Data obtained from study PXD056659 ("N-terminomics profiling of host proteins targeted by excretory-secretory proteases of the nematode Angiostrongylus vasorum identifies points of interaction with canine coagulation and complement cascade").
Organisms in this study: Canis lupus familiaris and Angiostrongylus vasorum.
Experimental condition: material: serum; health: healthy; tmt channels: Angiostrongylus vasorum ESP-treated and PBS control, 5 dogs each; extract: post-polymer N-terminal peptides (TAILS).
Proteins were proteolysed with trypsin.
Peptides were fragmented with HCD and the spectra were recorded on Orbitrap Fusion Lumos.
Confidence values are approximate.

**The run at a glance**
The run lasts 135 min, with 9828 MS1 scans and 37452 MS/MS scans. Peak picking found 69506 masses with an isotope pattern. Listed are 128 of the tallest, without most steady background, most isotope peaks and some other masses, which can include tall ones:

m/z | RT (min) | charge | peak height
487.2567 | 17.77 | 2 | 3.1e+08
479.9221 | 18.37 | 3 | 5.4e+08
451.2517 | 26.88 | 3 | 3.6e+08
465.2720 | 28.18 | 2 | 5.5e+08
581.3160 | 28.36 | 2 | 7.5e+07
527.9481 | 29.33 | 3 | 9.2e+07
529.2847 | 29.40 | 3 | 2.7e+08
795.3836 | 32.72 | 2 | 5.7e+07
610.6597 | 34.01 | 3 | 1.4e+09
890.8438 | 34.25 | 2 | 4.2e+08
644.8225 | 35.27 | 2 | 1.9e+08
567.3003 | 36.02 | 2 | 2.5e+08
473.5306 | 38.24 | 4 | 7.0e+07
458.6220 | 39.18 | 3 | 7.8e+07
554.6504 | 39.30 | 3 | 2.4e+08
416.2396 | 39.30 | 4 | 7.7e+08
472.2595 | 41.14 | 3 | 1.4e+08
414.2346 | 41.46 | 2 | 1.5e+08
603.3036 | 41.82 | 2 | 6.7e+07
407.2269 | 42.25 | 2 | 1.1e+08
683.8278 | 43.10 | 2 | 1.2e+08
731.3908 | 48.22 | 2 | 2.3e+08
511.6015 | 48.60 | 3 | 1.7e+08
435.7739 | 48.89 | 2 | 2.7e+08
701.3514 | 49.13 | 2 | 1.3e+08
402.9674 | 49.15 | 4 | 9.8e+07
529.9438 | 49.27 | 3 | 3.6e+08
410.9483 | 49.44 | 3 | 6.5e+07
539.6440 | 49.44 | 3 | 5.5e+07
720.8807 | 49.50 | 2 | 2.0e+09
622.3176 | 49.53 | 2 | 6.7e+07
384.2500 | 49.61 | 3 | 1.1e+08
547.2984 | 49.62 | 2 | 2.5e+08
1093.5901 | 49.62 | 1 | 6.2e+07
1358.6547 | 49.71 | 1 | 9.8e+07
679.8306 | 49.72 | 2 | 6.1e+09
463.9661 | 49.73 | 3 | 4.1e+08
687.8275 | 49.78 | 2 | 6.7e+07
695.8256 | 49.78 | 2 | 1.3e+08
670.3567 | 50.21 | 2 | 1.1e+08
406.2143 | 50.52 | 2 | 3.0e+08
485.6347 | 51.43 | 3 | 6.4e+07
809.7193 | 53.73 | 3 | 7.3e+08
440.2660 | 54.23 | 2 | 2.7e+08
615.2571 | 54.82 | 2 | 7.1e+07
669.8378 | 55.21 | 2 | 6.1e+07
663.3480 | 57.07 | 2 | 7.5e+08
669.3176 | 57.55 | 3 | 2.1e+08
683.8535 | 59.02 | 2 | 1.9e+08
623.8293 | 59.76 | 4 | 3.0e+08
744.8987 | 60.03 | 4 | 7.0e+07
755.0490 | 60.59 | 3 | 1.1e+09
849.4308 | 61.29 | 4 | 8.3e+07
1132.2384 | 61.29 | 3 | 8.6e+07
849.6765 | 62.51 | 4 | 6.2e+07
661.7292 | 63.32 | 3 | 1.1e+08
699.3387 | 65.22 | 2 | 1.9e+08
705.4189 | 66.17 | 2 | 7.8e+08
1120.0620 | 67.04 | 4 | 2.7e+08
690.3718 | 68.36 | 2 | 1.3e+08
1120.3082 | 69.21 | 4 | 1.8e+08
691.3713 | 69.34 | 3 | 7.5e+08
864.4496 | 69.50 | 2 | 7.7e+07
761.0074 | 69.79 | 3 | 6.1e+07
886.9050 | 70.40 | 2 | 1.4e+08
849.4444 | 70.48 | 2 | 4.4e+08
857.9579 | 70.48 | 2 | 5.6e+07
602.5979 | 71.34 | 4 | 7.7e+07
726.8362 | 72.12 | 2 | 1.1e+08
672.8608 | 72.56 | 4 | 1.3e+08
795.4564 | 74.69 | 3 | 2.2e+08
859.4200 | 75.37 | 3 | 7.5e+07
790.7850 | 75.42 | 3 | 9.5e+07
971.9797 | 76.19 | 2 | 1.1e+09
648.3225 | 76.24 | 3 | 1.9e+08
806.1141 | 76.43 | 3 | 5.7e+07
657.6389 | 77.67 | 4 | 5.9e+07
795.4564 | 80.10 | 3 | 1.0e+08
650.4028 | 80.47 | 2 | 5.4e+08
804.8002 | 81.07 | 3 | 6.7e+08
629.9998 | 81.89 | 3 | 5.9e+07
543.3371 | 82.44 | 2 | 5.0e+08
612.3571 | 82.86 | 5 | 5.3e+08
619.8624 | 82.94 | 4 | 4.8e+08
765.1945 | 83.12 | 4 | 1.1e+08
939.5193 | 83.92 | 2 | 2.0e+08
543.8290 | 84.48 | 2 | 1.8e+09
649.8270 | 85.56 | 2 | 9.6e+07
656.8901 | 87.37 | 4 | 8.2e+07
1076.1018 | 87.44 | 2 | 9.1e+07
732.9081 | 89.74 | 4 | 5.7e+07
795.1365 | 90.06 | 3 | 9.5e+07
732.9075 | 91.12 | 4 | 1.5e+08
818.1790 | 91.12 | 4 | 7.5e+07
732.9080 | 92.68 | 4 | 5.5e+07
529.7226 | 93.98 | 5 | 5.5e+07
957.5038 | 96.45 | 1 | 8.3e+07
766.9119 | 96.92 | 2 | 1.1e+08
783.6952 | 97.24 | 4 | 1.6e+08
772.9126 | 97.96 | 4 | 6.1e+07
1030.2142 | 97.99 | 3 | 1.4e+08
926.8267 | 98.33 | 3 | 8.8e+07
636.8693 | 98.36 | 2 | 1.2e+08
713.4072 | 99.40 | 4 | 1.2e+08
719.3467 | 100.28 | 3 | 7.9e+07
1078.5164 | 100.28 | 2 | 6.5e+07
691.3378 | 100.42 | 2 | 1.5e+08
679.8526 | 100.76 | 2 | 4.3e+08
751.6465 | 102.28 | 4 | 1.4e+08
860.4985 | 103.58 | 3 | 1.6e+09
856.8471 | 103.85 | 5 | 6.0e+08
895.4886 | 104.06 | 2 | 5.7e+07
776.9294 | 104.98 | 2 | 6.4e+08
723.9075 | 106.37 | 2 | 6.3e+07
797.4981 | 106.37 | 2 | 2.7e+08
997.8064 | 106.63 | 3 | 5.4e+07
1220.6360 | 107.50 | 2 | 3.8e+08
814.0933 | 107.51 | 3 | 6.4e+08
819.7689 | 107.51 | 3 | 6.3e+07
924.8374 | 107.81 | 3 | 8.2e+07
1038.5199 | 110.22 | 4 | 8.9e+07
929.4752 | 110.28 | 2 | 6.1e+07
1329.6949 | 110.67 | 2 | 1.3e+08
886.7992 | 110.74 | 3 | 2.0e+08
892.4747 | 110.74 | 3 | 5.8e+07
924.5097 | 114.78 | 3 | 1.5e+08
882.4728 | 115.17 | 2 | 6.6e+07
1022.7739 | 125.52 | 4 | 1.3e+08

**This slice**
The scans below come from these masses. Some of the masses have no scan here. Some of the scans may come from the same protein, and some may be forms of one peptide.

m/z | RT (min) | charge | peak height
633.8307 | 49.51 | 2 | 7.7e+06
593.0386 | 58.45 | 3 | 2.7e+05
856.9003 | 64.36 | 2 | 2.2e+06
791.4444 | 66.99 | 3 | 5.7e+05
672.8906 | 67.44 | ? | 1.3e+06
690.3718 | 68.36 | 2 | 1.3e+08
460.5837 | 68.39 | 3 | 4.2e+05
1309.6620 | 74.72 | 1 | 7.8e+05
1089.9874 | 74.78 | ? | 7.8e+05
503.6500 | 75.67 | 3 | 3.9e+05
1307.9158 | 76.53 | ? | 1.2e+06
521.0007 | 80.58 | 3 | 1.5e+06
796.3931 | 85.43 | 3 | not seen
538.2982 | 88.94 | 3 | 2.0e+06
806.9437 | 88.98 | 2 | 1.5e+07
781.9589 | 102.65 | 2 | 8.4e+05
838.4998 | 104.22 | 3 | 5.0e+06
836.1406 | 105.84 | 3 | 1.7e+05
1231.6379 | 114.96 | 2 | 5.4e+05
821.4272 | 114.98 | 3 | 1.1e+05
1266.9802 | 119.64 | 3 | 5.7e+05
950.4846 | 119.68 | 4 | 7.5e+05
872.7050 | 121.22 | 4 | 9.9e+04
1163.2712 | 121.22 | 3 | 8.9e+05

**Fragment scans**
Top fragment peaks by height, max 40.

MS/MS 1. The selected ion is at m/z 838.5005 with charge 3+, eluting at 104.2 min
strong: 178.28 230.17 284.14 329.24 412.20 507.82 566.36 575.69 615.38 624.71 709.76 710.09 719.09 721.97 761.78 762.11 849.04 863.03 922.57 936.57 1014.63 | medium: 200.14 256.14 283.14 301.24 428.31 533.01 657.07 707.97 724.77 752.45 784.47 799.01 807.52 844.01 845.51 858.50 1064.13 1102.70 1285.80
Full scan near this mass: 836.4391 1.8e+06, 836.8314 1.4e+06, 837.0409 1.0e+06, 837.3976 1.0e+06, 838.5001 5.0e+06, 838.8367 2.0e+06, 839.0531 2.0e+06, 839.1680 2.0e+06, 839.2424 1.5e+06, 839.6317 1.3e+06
Fragment annotation: tag ion (230.17), PGQ internal (283.14), a1 (301.24), b1 (329.24), PWQ internal (412.20), b2 (428.31), b6 2+ (507.82), b8 2+ (721.97), b10 2+ (799.01), b11 2+ (863.03), b12 2+ (936.57), b6 (1014.63)
Putative IDs:
  (+229.16)-VVGGK(+229.16)DAK(+229.16)PGQFPWQVL, probable
Protein: Coagulation factor IX (F9, P19540, Canis lupus)

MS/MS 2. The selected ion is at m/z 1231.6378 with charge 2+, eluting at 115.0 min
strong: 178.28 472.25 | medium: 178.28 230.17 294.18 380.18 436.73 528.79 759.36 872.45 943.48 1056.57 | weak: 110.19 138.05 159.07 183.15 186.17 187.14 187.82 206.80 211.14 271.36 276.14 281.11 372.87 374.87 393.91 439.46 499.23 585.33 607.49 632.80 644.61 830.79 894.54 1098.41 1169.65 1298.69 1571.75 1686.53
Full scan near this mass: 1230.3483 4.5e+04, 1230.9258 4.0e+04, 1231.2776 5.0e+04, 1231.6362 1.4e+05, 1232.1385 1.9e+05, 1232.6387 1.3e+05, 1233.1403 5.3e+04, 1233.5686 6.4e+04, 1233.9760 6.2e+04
Fragment annotation: tag ion (230.17), b4 (759.36), b5 (872.45), b6 (943.48), b7 (1056.57), b8 (1169.65), b9 (1298.69)
Putative IDs:
  (+229.16)-YNHDIALLELDEPLTLNSY, probable
Protein: Coagulation factor IX (F9, P19540, Canis lupus)

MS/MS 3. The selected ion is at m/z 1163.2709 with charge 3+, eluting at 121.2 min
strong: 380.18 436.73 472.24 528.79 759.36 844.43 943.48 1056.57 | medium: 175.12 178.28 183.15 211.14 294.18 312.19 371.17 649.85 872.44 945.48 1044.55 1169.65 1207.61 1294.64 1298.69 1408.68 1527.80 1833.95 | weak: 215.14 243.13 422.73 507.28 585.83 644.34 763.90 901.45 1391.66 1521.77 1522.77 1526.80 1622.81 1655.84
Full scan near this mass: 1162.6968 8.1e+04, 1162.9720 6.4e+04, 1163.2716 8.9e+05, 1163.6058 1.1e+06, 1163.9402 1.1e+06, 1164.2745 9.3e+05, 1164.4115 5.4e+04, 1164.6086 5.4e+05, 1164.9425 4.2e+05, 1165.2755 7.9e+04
Compared with scan 2, the neutral mass is about 1025.53 Da heavier. Recurring here: that scan's b4, b5, b6, b7, b8 and b9.
Fragment annotation: y1 (175.12), PL-CO internal (183.15), PL internal (211.14), LT internal (215.14), LE internal (243.13), PLT-H2O internal (294.18), PLT internal (312.19), PIC(+57.02) internal (371.17), b4 2+ (380.18), b5 2+ (436.73), b6 2+ (472.24), b2 (507.28), b7 2+ (528.79), b3 (644.34), b9 2+ (649.85), b4 (759.36), b11 2+ (763.90), y7 (844.43), b5 (872.44), b6 (943.48), y8 (945.48), y9 (1044.55), b7 (1056.57), b8 (1169.65), y10 (1207.61), y11 (1294.64), b9 (1298.69), y12-NH3 (1391.66), y12 (1408.68), y13 (1521.77), y13 13C (1522.77), b11 (1526.80), b11 13C (1527.80), y14 (1622.81), b12 (1655.84)
Putative IDs:
  (+229.16)-YNHDIALLELDEPLTLNSYVTPIC(+57.02)IADR, confident
Protein: Coagulation factor IX (F9, P19540, Canis lupus)

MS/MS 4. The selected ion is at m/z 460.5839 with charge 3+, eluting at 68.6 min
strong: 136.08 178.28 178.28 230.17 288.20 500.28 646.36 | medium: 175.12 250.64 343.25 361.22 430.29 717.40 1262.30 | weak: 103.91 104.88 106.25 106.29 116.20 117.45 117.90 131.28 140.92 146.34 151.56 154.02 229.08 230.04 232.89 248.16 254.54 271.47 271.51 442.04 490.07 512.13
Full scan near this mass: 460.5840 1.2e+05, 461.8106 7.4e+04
Fragment annotation: imm. Y (136.08), y1 (175.12), tag ion (230.17), y4 2+ (250.64), y2 (288.20), b1 (343.25), b2 (430.29), y4 (500.28), b4 (646.36), b5 (717.40)
Putative IDs:
  (+229.16)-LSTDAYPDLR, confident
Protein: Vitamin K-dependent protein S (PROS1, A0A8C0NRH8, Canis lupus)

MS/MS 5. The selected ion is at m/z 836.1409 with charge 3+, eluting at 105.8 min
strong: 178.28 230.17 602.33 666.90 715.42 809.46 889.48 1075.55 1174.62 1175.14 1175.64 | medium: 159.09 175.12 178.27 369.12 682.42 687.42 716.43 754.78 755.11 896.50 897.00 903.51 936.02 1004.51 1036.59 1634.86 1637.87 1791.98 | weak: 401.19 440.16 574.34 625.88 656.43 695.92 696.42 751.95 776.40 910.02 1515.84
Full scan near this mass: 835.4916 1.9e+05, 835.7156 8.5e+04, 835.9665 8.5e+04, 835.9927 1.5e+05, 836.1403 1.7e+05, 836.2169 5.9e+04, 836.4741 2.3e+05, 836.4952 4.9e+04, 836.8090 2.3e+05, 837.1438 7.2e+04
Fragment annotation: imm. W (159.09), y1 (175.12), tag ion (230.17), y3-NH3 (401.19), a3 (574.34), b3 (602.33), b7 2+ (666.90), a4 (687.42), b4 (715.42), b8 2+ (716.43), b9 2+ (751.95), y16 3+ (754.78), y16 3+ 13C (755.11), y7 (776.40), b10 2+ (809.46), y8 (889.48), y14 2+ (896.50), y14 2+ 13C (897.00), PYK(+229.16)VAD internal (903.51), y9 (1004.51), y10 (1075.55), y11 (1174.62), y14 (1791.98)
Putative IDs:
  (+42.01)-SDK(+229.16)LPYK(+229.16)VADISLASWGR, probable
Protein: Adenosylhomocysteinase (AHCY, A0A8C0QBX2, Canis lupus)

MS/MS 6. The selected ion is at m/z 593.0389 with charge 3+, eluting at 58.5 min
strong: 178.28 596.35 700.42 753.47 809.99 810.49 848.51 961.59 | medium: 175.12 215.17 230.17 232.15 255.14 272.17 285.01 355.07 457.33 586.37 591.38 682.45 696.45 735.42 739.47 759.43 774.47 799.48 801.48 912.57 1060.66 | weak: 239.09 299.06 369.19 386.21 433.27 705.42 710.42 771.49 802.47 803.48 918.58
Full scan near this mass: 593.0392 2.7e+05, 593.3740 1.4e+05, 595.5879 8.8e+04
Fragment annotation: y1 (175.12), tag ion (230.17), y2-NH3 (255.14), y2 (272.17), y3-NH3 (369.19), y3 (386.21), y7 2+ (433.27), b2 (457.33), b3 (586.37), b8 2+ (591.38), y5 (596.35), b10 2+ (696.45), b4 (700.42), y12 2+ (710.42), y6-NH3 (735.42), b11 2+ (753.47), a5 (771.49), b5 (799.48), y7-NH3 (848.51), b6 (912.57), y8-NH3 (961.59), y9-NH3 (1060.66)
Putative IDs:
  (+229.16)-KVENVLIRPINPR, likely
  K(+229.16)VENVLIRPINPR, unlikely
The fragments leave the site open.
Protein: Vitamin K-dependent protein S (PROS1, A0A8C0NRH8, Canis lupus)

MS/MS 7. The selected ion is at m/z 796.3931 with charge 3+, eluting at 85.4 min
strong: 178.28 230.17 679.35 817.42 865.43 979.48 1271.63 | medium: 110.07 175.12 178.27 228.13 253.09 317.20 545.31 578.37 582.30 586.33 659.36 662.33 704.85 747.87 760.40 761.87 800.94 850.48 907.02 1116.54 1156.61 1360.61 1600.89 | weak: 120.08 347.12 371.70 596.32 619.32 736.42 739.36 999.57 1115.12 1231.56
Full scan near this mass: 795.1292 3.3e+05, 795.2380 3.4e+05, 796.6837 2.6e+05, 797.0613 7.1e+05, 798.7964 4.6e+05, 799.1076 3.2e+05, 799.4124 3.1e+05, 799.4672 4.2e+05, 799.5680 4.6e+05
Fragment annotation: imm. H (110.07), imm. F (120.08), y1 (175.12), tag ion (230.17), DH internal (253.09), b1 (317.20), b3 (545.31), y4 (582.30), b4 (659.36), y5-NH3 (662.33), y5 (679.35), b11 2+ (704.85), b5 (760.40), b12 2+ (761.87), b6 (817.42), y6 (865.43), y7 (979.48), y8 (1116.54), b9 (1156.61), y9 (1231.56), b10 (1271.63), y10 (1360.61)
Putative IDs:
  (+229.16)-SVENTGPLEDHNWPPYFR, confident
Protein: Meprin A subunit (MEP1A, A0A8C0SJ13, Canis lupus)

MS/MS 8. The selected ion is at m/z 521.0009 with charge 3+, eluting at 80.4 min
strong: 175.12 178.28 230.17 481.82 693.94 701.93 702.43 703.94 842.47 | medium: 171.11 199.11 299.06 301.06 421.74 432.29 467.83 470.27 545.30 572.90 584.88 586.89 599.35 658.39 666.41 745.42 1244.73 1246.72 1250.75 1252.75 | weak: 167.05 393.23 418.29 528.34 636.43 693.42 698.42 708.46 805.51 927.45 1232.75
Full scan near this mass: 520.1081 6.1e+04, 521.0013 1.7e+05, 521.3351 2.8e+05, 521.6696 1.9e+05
Fragment annotation: y1 (175.12), tag ion (230.17), b1 (393.23), b3 2+ (432.29), b4 2+ (481.82), y7 2+ (528.34), y8 2+ (584.88), b6 2+ (586.89), y5 (599.35), b7 2+ (636.43), b8 2+ (693.94), y6 (698.42)
Putative IDs:
  (+229.16)-YLK(+229.16)VPLVDR, confident
Protein: Coagulation factor IX (F9, P19540, Canis lupus)

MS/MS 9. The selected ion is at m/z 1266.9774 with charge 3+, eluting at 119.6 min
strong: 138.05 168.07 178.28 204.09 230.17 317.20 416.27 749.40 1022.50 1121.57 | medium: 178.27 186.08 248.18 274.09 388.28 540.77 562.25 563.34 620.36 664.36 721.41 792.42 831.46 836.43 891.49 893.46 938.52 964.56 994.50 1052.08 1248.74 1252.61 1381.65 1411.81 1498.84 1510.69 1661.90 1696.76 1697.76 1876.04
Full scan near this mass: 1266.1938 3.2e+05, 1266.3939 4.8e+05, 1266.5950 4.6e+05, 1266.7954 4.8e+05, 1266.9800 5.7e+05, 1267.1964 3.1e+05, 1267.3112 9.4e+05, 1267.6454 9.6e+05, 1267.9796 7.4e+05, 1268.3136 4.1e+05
Fragment annotation: tag ion (230.17), b1 (317.20), a2 (388.28), b2 (416.27), b3 (563.34), b4 (620.36), y6 (664.36), a5 (721.41), b5 (749.40), y7 (792.42), y12 2+ (831.46), b6 (836.43), y8 (891.49), b7 (893.46), y14 2+ (938.52), a8 (994.50), b8 (1022.50), y16 2+ (1052.08), b9 (1121.57), y9 (1248.74), b10 (1252.61), b11 (1381.65), y10 (1411.81), y11 (1498.84), b12 (1510.69), y12 (1661.90), b14 (1696.76), b14 13C (1697.76), y14 (1876.04)
Putative IDs:
  (+229.16)-SVFGESGEVMEEADQVTLYSYK(+229.16)VQSTITSR, confident
Protein: Inter-alpha-trypsin inhibitor heavy chain 2 (ITIH2, A0A8C0LRI0, Canis lupus)

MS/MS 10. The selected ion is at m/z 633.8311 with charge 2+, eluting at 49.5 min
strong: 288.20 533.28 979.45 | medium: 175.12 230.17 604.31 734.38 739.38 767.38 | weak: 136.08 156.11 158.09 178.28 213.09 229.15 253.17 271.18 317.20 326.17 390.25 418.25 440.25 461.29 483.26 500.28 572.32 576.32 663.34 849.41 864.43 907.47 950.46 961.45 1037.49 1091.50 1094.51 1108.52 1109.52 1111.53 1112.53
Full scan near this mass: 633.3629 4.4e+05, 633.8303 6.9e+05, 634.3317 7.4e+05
Against scan 4, this peptide measures about 113.08 Da lighter. Shared peaks include that scan's y1, y2 and y4. Moved by the same mass: that scan's b2 to 317.20 (b1 here), b4 to 533.28 (b3 here), b5 to 604.31 (b4 here).
Fragment annotation: imm. Y (136.08), y1-NH3 (158.09), y1 (175.12), PD internal (213.09), tag ion (230.17), y2-NH3 (271.18), y2 (288.20), b1 (317.20), PDL internal (326.17), a2 (390.25), b2 (418.25), y4-NH3 (483.26), y4 (500.28), b3 (533.28), a4 (576.32), b4 (604.31), y5 (663.34), y6 (734.38), a5 (739.38), b5 (767.38), y7 (849.41), b6 (864.43), y8 (950.46), b7-H2O (961.45), b7 (979.45)
Putative IDs:
  (+229.16)-STDAYPDLR, confident
Protein: Vitamin K-dependent protein S (PROS1, A0A8C0NRH8, Canis lupus)

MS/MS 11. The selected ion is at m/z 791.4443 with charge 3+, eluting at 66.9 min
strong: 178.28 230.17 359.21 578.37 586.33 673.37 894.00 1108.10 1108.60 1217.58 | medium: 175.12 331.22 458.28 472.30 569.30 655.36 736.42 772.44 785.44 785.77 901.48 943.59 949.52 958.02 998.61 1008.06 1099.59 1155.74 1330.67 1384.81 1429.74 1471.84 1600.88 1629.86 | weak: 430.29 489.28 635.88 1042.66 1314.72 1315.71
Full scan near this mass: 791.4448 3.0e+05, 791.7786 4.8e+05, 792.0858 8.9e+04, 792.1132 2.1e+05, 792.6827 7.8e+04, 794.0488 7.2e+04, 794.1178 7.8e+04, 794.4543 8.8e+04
Fragment annotation: y1 (175.12), tag ion (230.17), a1 (331.22), b1 (359.21), a2 (430.29), b2 (458.28), y7 2+ (472.30), y5 (489.28), y9 2+ (578.37), y10 2+ (635.88), b4-H2O (655.36), b4 (673.37), y13 2+ (736.42), b5 (772.44), p-H2O 3+ (785.44), p-NH3 3+ (785.77), b13 2+ (894.00), b6 (901.48), y7 (943.59), y17-NH3 2+ (949.52), y17 2+ (958.02), y8 (1042.66), y9 (1155.74), b10 (1217.58), b11 (1330.67), y12 (1384.81), b12 (1429.74), y13 (1471.84), y14 (1600.88)
Putative IDs:
  (+229.16)-EVQSVESGGDLVK(+229.16)PGGSLR, likely

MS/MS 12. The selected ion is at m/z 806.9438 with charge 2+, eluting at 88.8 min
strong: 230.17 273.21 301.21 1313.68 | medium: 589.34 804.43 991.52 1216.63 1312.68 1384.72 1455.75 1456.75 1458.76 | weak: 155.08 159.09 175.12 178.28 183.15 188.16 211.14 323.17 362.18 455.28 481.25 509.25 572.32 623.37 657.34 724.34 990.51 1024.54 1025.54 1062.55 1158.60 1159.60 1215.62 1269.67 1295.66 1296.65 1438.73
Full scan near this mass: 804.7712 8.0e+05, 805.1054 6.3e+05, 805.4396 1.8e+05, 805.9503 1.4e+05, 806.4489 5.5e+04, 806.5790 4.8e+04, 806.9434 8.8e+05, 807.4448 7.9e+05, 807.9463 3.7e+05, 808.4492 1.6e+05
Fragment annotation: imm. W (159.09), y1 (175.12), tag ion (230.17), a1 (273.21), b1 (301.21), PGPA internal (323.17), y3-NH3 (362.18), b3 (455.28), PGPAW internal (509.25), y5-NH3 (572.32), y5 (589.34), b5 (623.37), y7 (804.43), y8 (990.51), b8 (1024.54), b8 13C (1025.54), y10 (1158.60), y11 (1215.62), y12-NH3 (1295.66), y12 (1312.68)
Putative IDs:
  (+229.16)-APGPAWSQPLFGR, confident
Protein: Complement C1s subcomponent (MASP2, A0A8C0RNY0, Canis lupus)

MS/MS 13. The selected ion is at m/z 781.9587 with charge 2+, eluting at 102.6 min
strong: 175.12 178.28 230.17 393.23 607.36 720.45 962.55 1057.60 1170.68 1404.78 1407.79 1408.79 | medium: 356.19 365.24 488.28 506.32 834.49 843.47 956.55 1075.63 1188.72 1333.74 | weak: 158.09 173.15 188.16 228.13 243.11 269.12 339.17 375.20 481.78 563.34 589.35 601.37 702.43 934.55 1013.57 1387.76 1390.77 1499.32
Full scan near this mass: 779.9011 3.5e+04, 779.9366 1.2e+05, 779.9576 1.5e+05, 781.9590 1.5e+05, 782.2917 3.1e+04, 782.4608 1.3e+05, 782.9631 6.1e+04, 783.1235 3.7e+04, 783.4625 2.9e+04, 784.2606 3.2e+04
Fragment annotation: y1-NH3 (158.09), y1 (175.12), IN internal (228.13), tag ion (230.17), NQ internal (243.11), INQ internal (356.19), a1 (365.24), y3 (375.20), b1 (393.23), y4 (488.28), b2 (506.32), b3-H2O (589.35), y5 (601.37), b3 (607.36), b4-H2O (702.43), b4 (720.45), b5 (834.49), y7 (843.47), a6 (934.55), y8 (956.55), b6 (962.55), y9 (1057.60), b7 (1075.63), y10 (1170.68), b8 (1188.72)
Putative IDs:
  (+229.16)-YLTINQLLAER, confident
Protein: Inter-alpha-trypsin inhibitor heavy chain 2 (ITIH2, A0A8C0LRI0, Canis lupus)

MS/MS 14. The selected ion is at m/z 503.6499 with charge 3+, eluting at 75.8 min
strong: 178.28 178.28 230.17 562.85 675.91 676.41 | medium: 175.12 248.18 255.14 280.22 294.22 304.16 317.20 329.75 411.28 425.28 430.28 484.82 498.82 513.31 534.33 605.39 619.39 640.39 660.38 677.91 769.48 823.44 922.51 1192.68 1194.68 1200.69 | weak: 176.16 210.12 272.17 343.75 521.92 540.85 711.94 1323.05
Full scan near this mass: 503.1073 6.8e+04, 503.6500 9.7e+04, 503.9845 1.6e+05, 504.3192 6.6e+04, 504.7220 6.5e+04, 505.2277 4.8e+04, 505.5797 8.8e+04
Fragment annotation: y1 (175.12), tag ion (230.17), y2-NH3 (255.14), y2 (272.17), b1 2+ (294.22), b2 2+ (343.75), b3 2+ (425.28), b4 2+ (498.82), y5 (513.31), b5 2+ (534.33), b6 2+ (562.85), b7 2+ (619.39), y6 (660.38), y7 (823.44), y8 (922.51)
Putative IDs:
  (+229.16)-K(+229.16)VYFAGLPR, confident
Protein: Vitamin K-dependent protein S (PROS1, A0A8C0NRH8, Canis lupus)

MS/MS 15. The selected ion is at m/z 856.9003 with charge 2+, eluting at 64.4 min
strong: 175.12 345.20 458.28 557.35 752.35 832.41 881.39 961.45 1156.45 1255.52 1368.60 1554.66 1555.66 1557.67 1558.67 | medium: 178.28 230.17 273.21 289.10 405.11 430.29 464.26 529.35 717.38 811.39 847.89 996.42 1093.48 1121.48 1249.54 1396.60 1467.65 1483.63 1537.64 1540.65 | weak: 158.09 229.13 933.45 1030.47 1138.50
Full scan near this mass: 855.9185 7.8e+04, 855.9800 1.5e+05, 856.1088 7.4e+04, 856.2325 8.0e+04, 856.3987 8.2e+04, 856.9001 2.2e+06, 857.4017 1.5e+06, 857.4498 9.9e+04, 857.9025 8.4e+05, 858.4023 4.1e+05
Fragment annotation: y1-NH3 (158.09), y1 (175.12), y2-NH3 (229.13), tag ion (230.17), C(+57.02)Q internal (289.10), b1 (345.20), C(+57.02)DE internal (405.11), a2 (430.29), b2 (458.28), y4 (464.26), a3 (529.35), b3 (557.35), b4 (717.38), y6 (752.35), b5 (832.41), p-H2O 2+ (847.89), y7 (881.39), a6 (933.45), b6 (961.45), y8 (996.42), a7 (1093.48), b7 (1121.48), y9 (1156.45), b8 (1249.54), y10 (1255.52), y11 (1368.60), b9 (1396.60), b10 (1467.65)
Putative IDs:
  (+229.16)-DLVC(+57.02)DEC(+57.02)QFAAR, confident
Protein: Saposin B-type domain-containing protein (A0A0K0CXK8, Angiostrongylus cantonensis)

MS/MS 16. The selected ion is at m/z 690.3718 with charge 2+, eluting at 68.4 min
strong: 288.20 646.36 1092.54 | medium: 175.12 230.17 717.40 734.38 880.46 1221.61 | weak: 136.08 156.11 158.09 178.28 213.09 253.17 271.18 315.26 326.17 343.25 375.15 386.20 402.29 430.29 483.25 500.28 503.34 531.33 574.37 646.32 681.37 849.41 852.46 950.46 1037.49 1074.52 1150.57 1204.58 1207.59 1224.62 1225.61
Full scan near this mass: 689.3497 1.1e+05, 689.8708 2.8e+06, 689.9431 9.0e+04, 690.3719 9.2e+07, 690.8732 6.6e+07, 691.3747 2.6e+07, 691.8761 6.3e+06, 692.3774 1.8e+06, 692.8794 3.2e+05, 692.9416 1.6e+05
The same neutral mass as scan 4, in a different charge state and at about the same time. The peaks in common include scan 4's b1, b2, b4, b5, y1, y2 and y4.
Fragment annotation: imm. Y (136.08), y1-NH3 (158.09), y1 (175.12), PD internal (213.09), tag ion (230.17), y2-NH3 (271.18), y2 (288.20), a1 (315.26), PDL internal (326.17), b1 (343.25), STDA internal (375.15), y3-NH3 (386.20), a2 (402.29), b2 (430.29), y4-NH3 (483.25), y4 (500.28), a3 (503.34), b3 (531.33), y5-NH3 (646.32), b4 (646.36), p-H2O 2+ (681.37), b5 (717.40), y6 (734.38), y7 (849.41), a6 (852.46), b6 (880.46), y8 (950.46), y9 (1037.49), b8-H2O (1074.52), b8 (1092.54)
Putative IDs:
  (+229.16)-LSTDAYPDLR, confident
Protein: Vitamin K-dependent protein S (PROS1, A0A8C0NRH8, Canis lupus)

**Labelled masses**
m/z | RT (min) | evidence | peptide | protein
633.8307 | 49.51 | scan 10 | (+229.16)-STDAYPDLR | PROS1
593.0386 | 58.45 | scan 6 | (+229.16)-KVENVLIRPINPR (site uncertain) | PROS1
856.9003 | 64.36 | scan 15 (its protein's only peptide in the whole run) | (+229.16)-DLVC(+57.02)DEC(+57.02)QFAAR | Saposin B-type domain-containing protein (A0A0K0CXK8) (rests on one peptide)
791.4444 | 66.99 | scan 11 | (+229.16)-EVQSVESGGDLVK(+229.16)PGGSLR (uncertain) | -
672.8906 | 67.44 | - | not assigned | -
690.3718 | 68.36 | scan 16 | (+229.16)-LSTDAYPDLR | PROS1
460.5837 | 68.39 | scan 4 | (+229.16)-LSTDAYPDLR | PROS1
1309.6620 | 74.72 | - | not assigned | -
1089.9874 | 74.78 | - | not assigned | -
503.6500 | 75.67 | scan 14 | (+229.16)-K(+229.16)VYFAGLPR | PROS1
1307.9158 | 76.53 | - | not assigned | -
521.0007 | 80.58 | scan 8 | (+229.16)-YLK(+229.16)VPLVDR | F9
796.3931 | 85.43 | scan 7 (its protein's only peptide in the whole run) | (+229.16)-SVENTGPLEDHNWPPYFR | MEP1A (rests on one peptide)
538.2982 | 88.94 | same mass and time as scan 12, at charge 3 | (+229.16)-APGPAWSQPLFGR | MASP2
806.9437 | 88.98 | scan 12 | (+229.16)-APGPAWSQPLFGR | MASP2
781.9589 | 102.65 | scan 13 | (+229.16)-YLTINQLLAER | ITIH2
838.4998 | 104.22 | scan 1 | (+229.16)-VVGGK(+229.16)DAK(+229.16)PGQFPWQVL | F9
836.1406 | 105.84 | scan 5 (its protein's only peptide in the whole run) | (+42.01)-SDK(+229.16)LPYK(+229.16)VADISLASWGR | AHCY (rests on one peptide)
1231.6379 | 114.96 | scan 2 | (+229.16)-YNHDIALLELDEPLTLNSY | F9
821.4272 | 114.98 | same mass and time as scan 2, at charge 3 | (+229.16)-YNHDIALLELDEPLTLNSY | F9
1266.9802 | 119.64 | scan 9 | (+229.16)-SVFGESGEVMEEADQVTLYSYK(+229.16)VQSTITSR | ITIH2
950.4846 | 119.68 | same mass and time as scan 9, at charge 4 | (+229.16)-SVFGESGEVMEEADQVTLYSYK(+229.16)VQSTITSR | ITIH2
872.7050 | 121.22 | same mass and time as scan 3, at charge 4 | (+229.16)-YNHDIALLELDEPLTLNSYVTPIC(+57.02)IADR | F9
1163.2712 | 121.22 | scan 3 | (+229.16)-YNHDIALLELDEPLTLNSYVTPIC(+57.02)IADR | F9

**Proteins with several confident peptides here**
- Scans 1, 2, 3 and 8: 4 peptides of Coagulation factor IX (F9, P19540, Canis lupus). These scans cover residues 218-234, 303-330 and 362-370 of its 452 residues.
- Scans 4, 6, 10, 14 and 16: 4 peptides of Vitamin K-dependent protein S (PROS1, A0A8C0NRH8, Canis lupus). These scans cover residues 102-111 and 424-445 of its 788 residues.
- Scans 9 and 13: 2 peptides of Inter-alpha-trypsin inhibitor heavy chain 2 (ITIH2, A0A8C0LRI0, Canis lupus). These scans cover residues 55-84 and 586-596 of its 946 residues.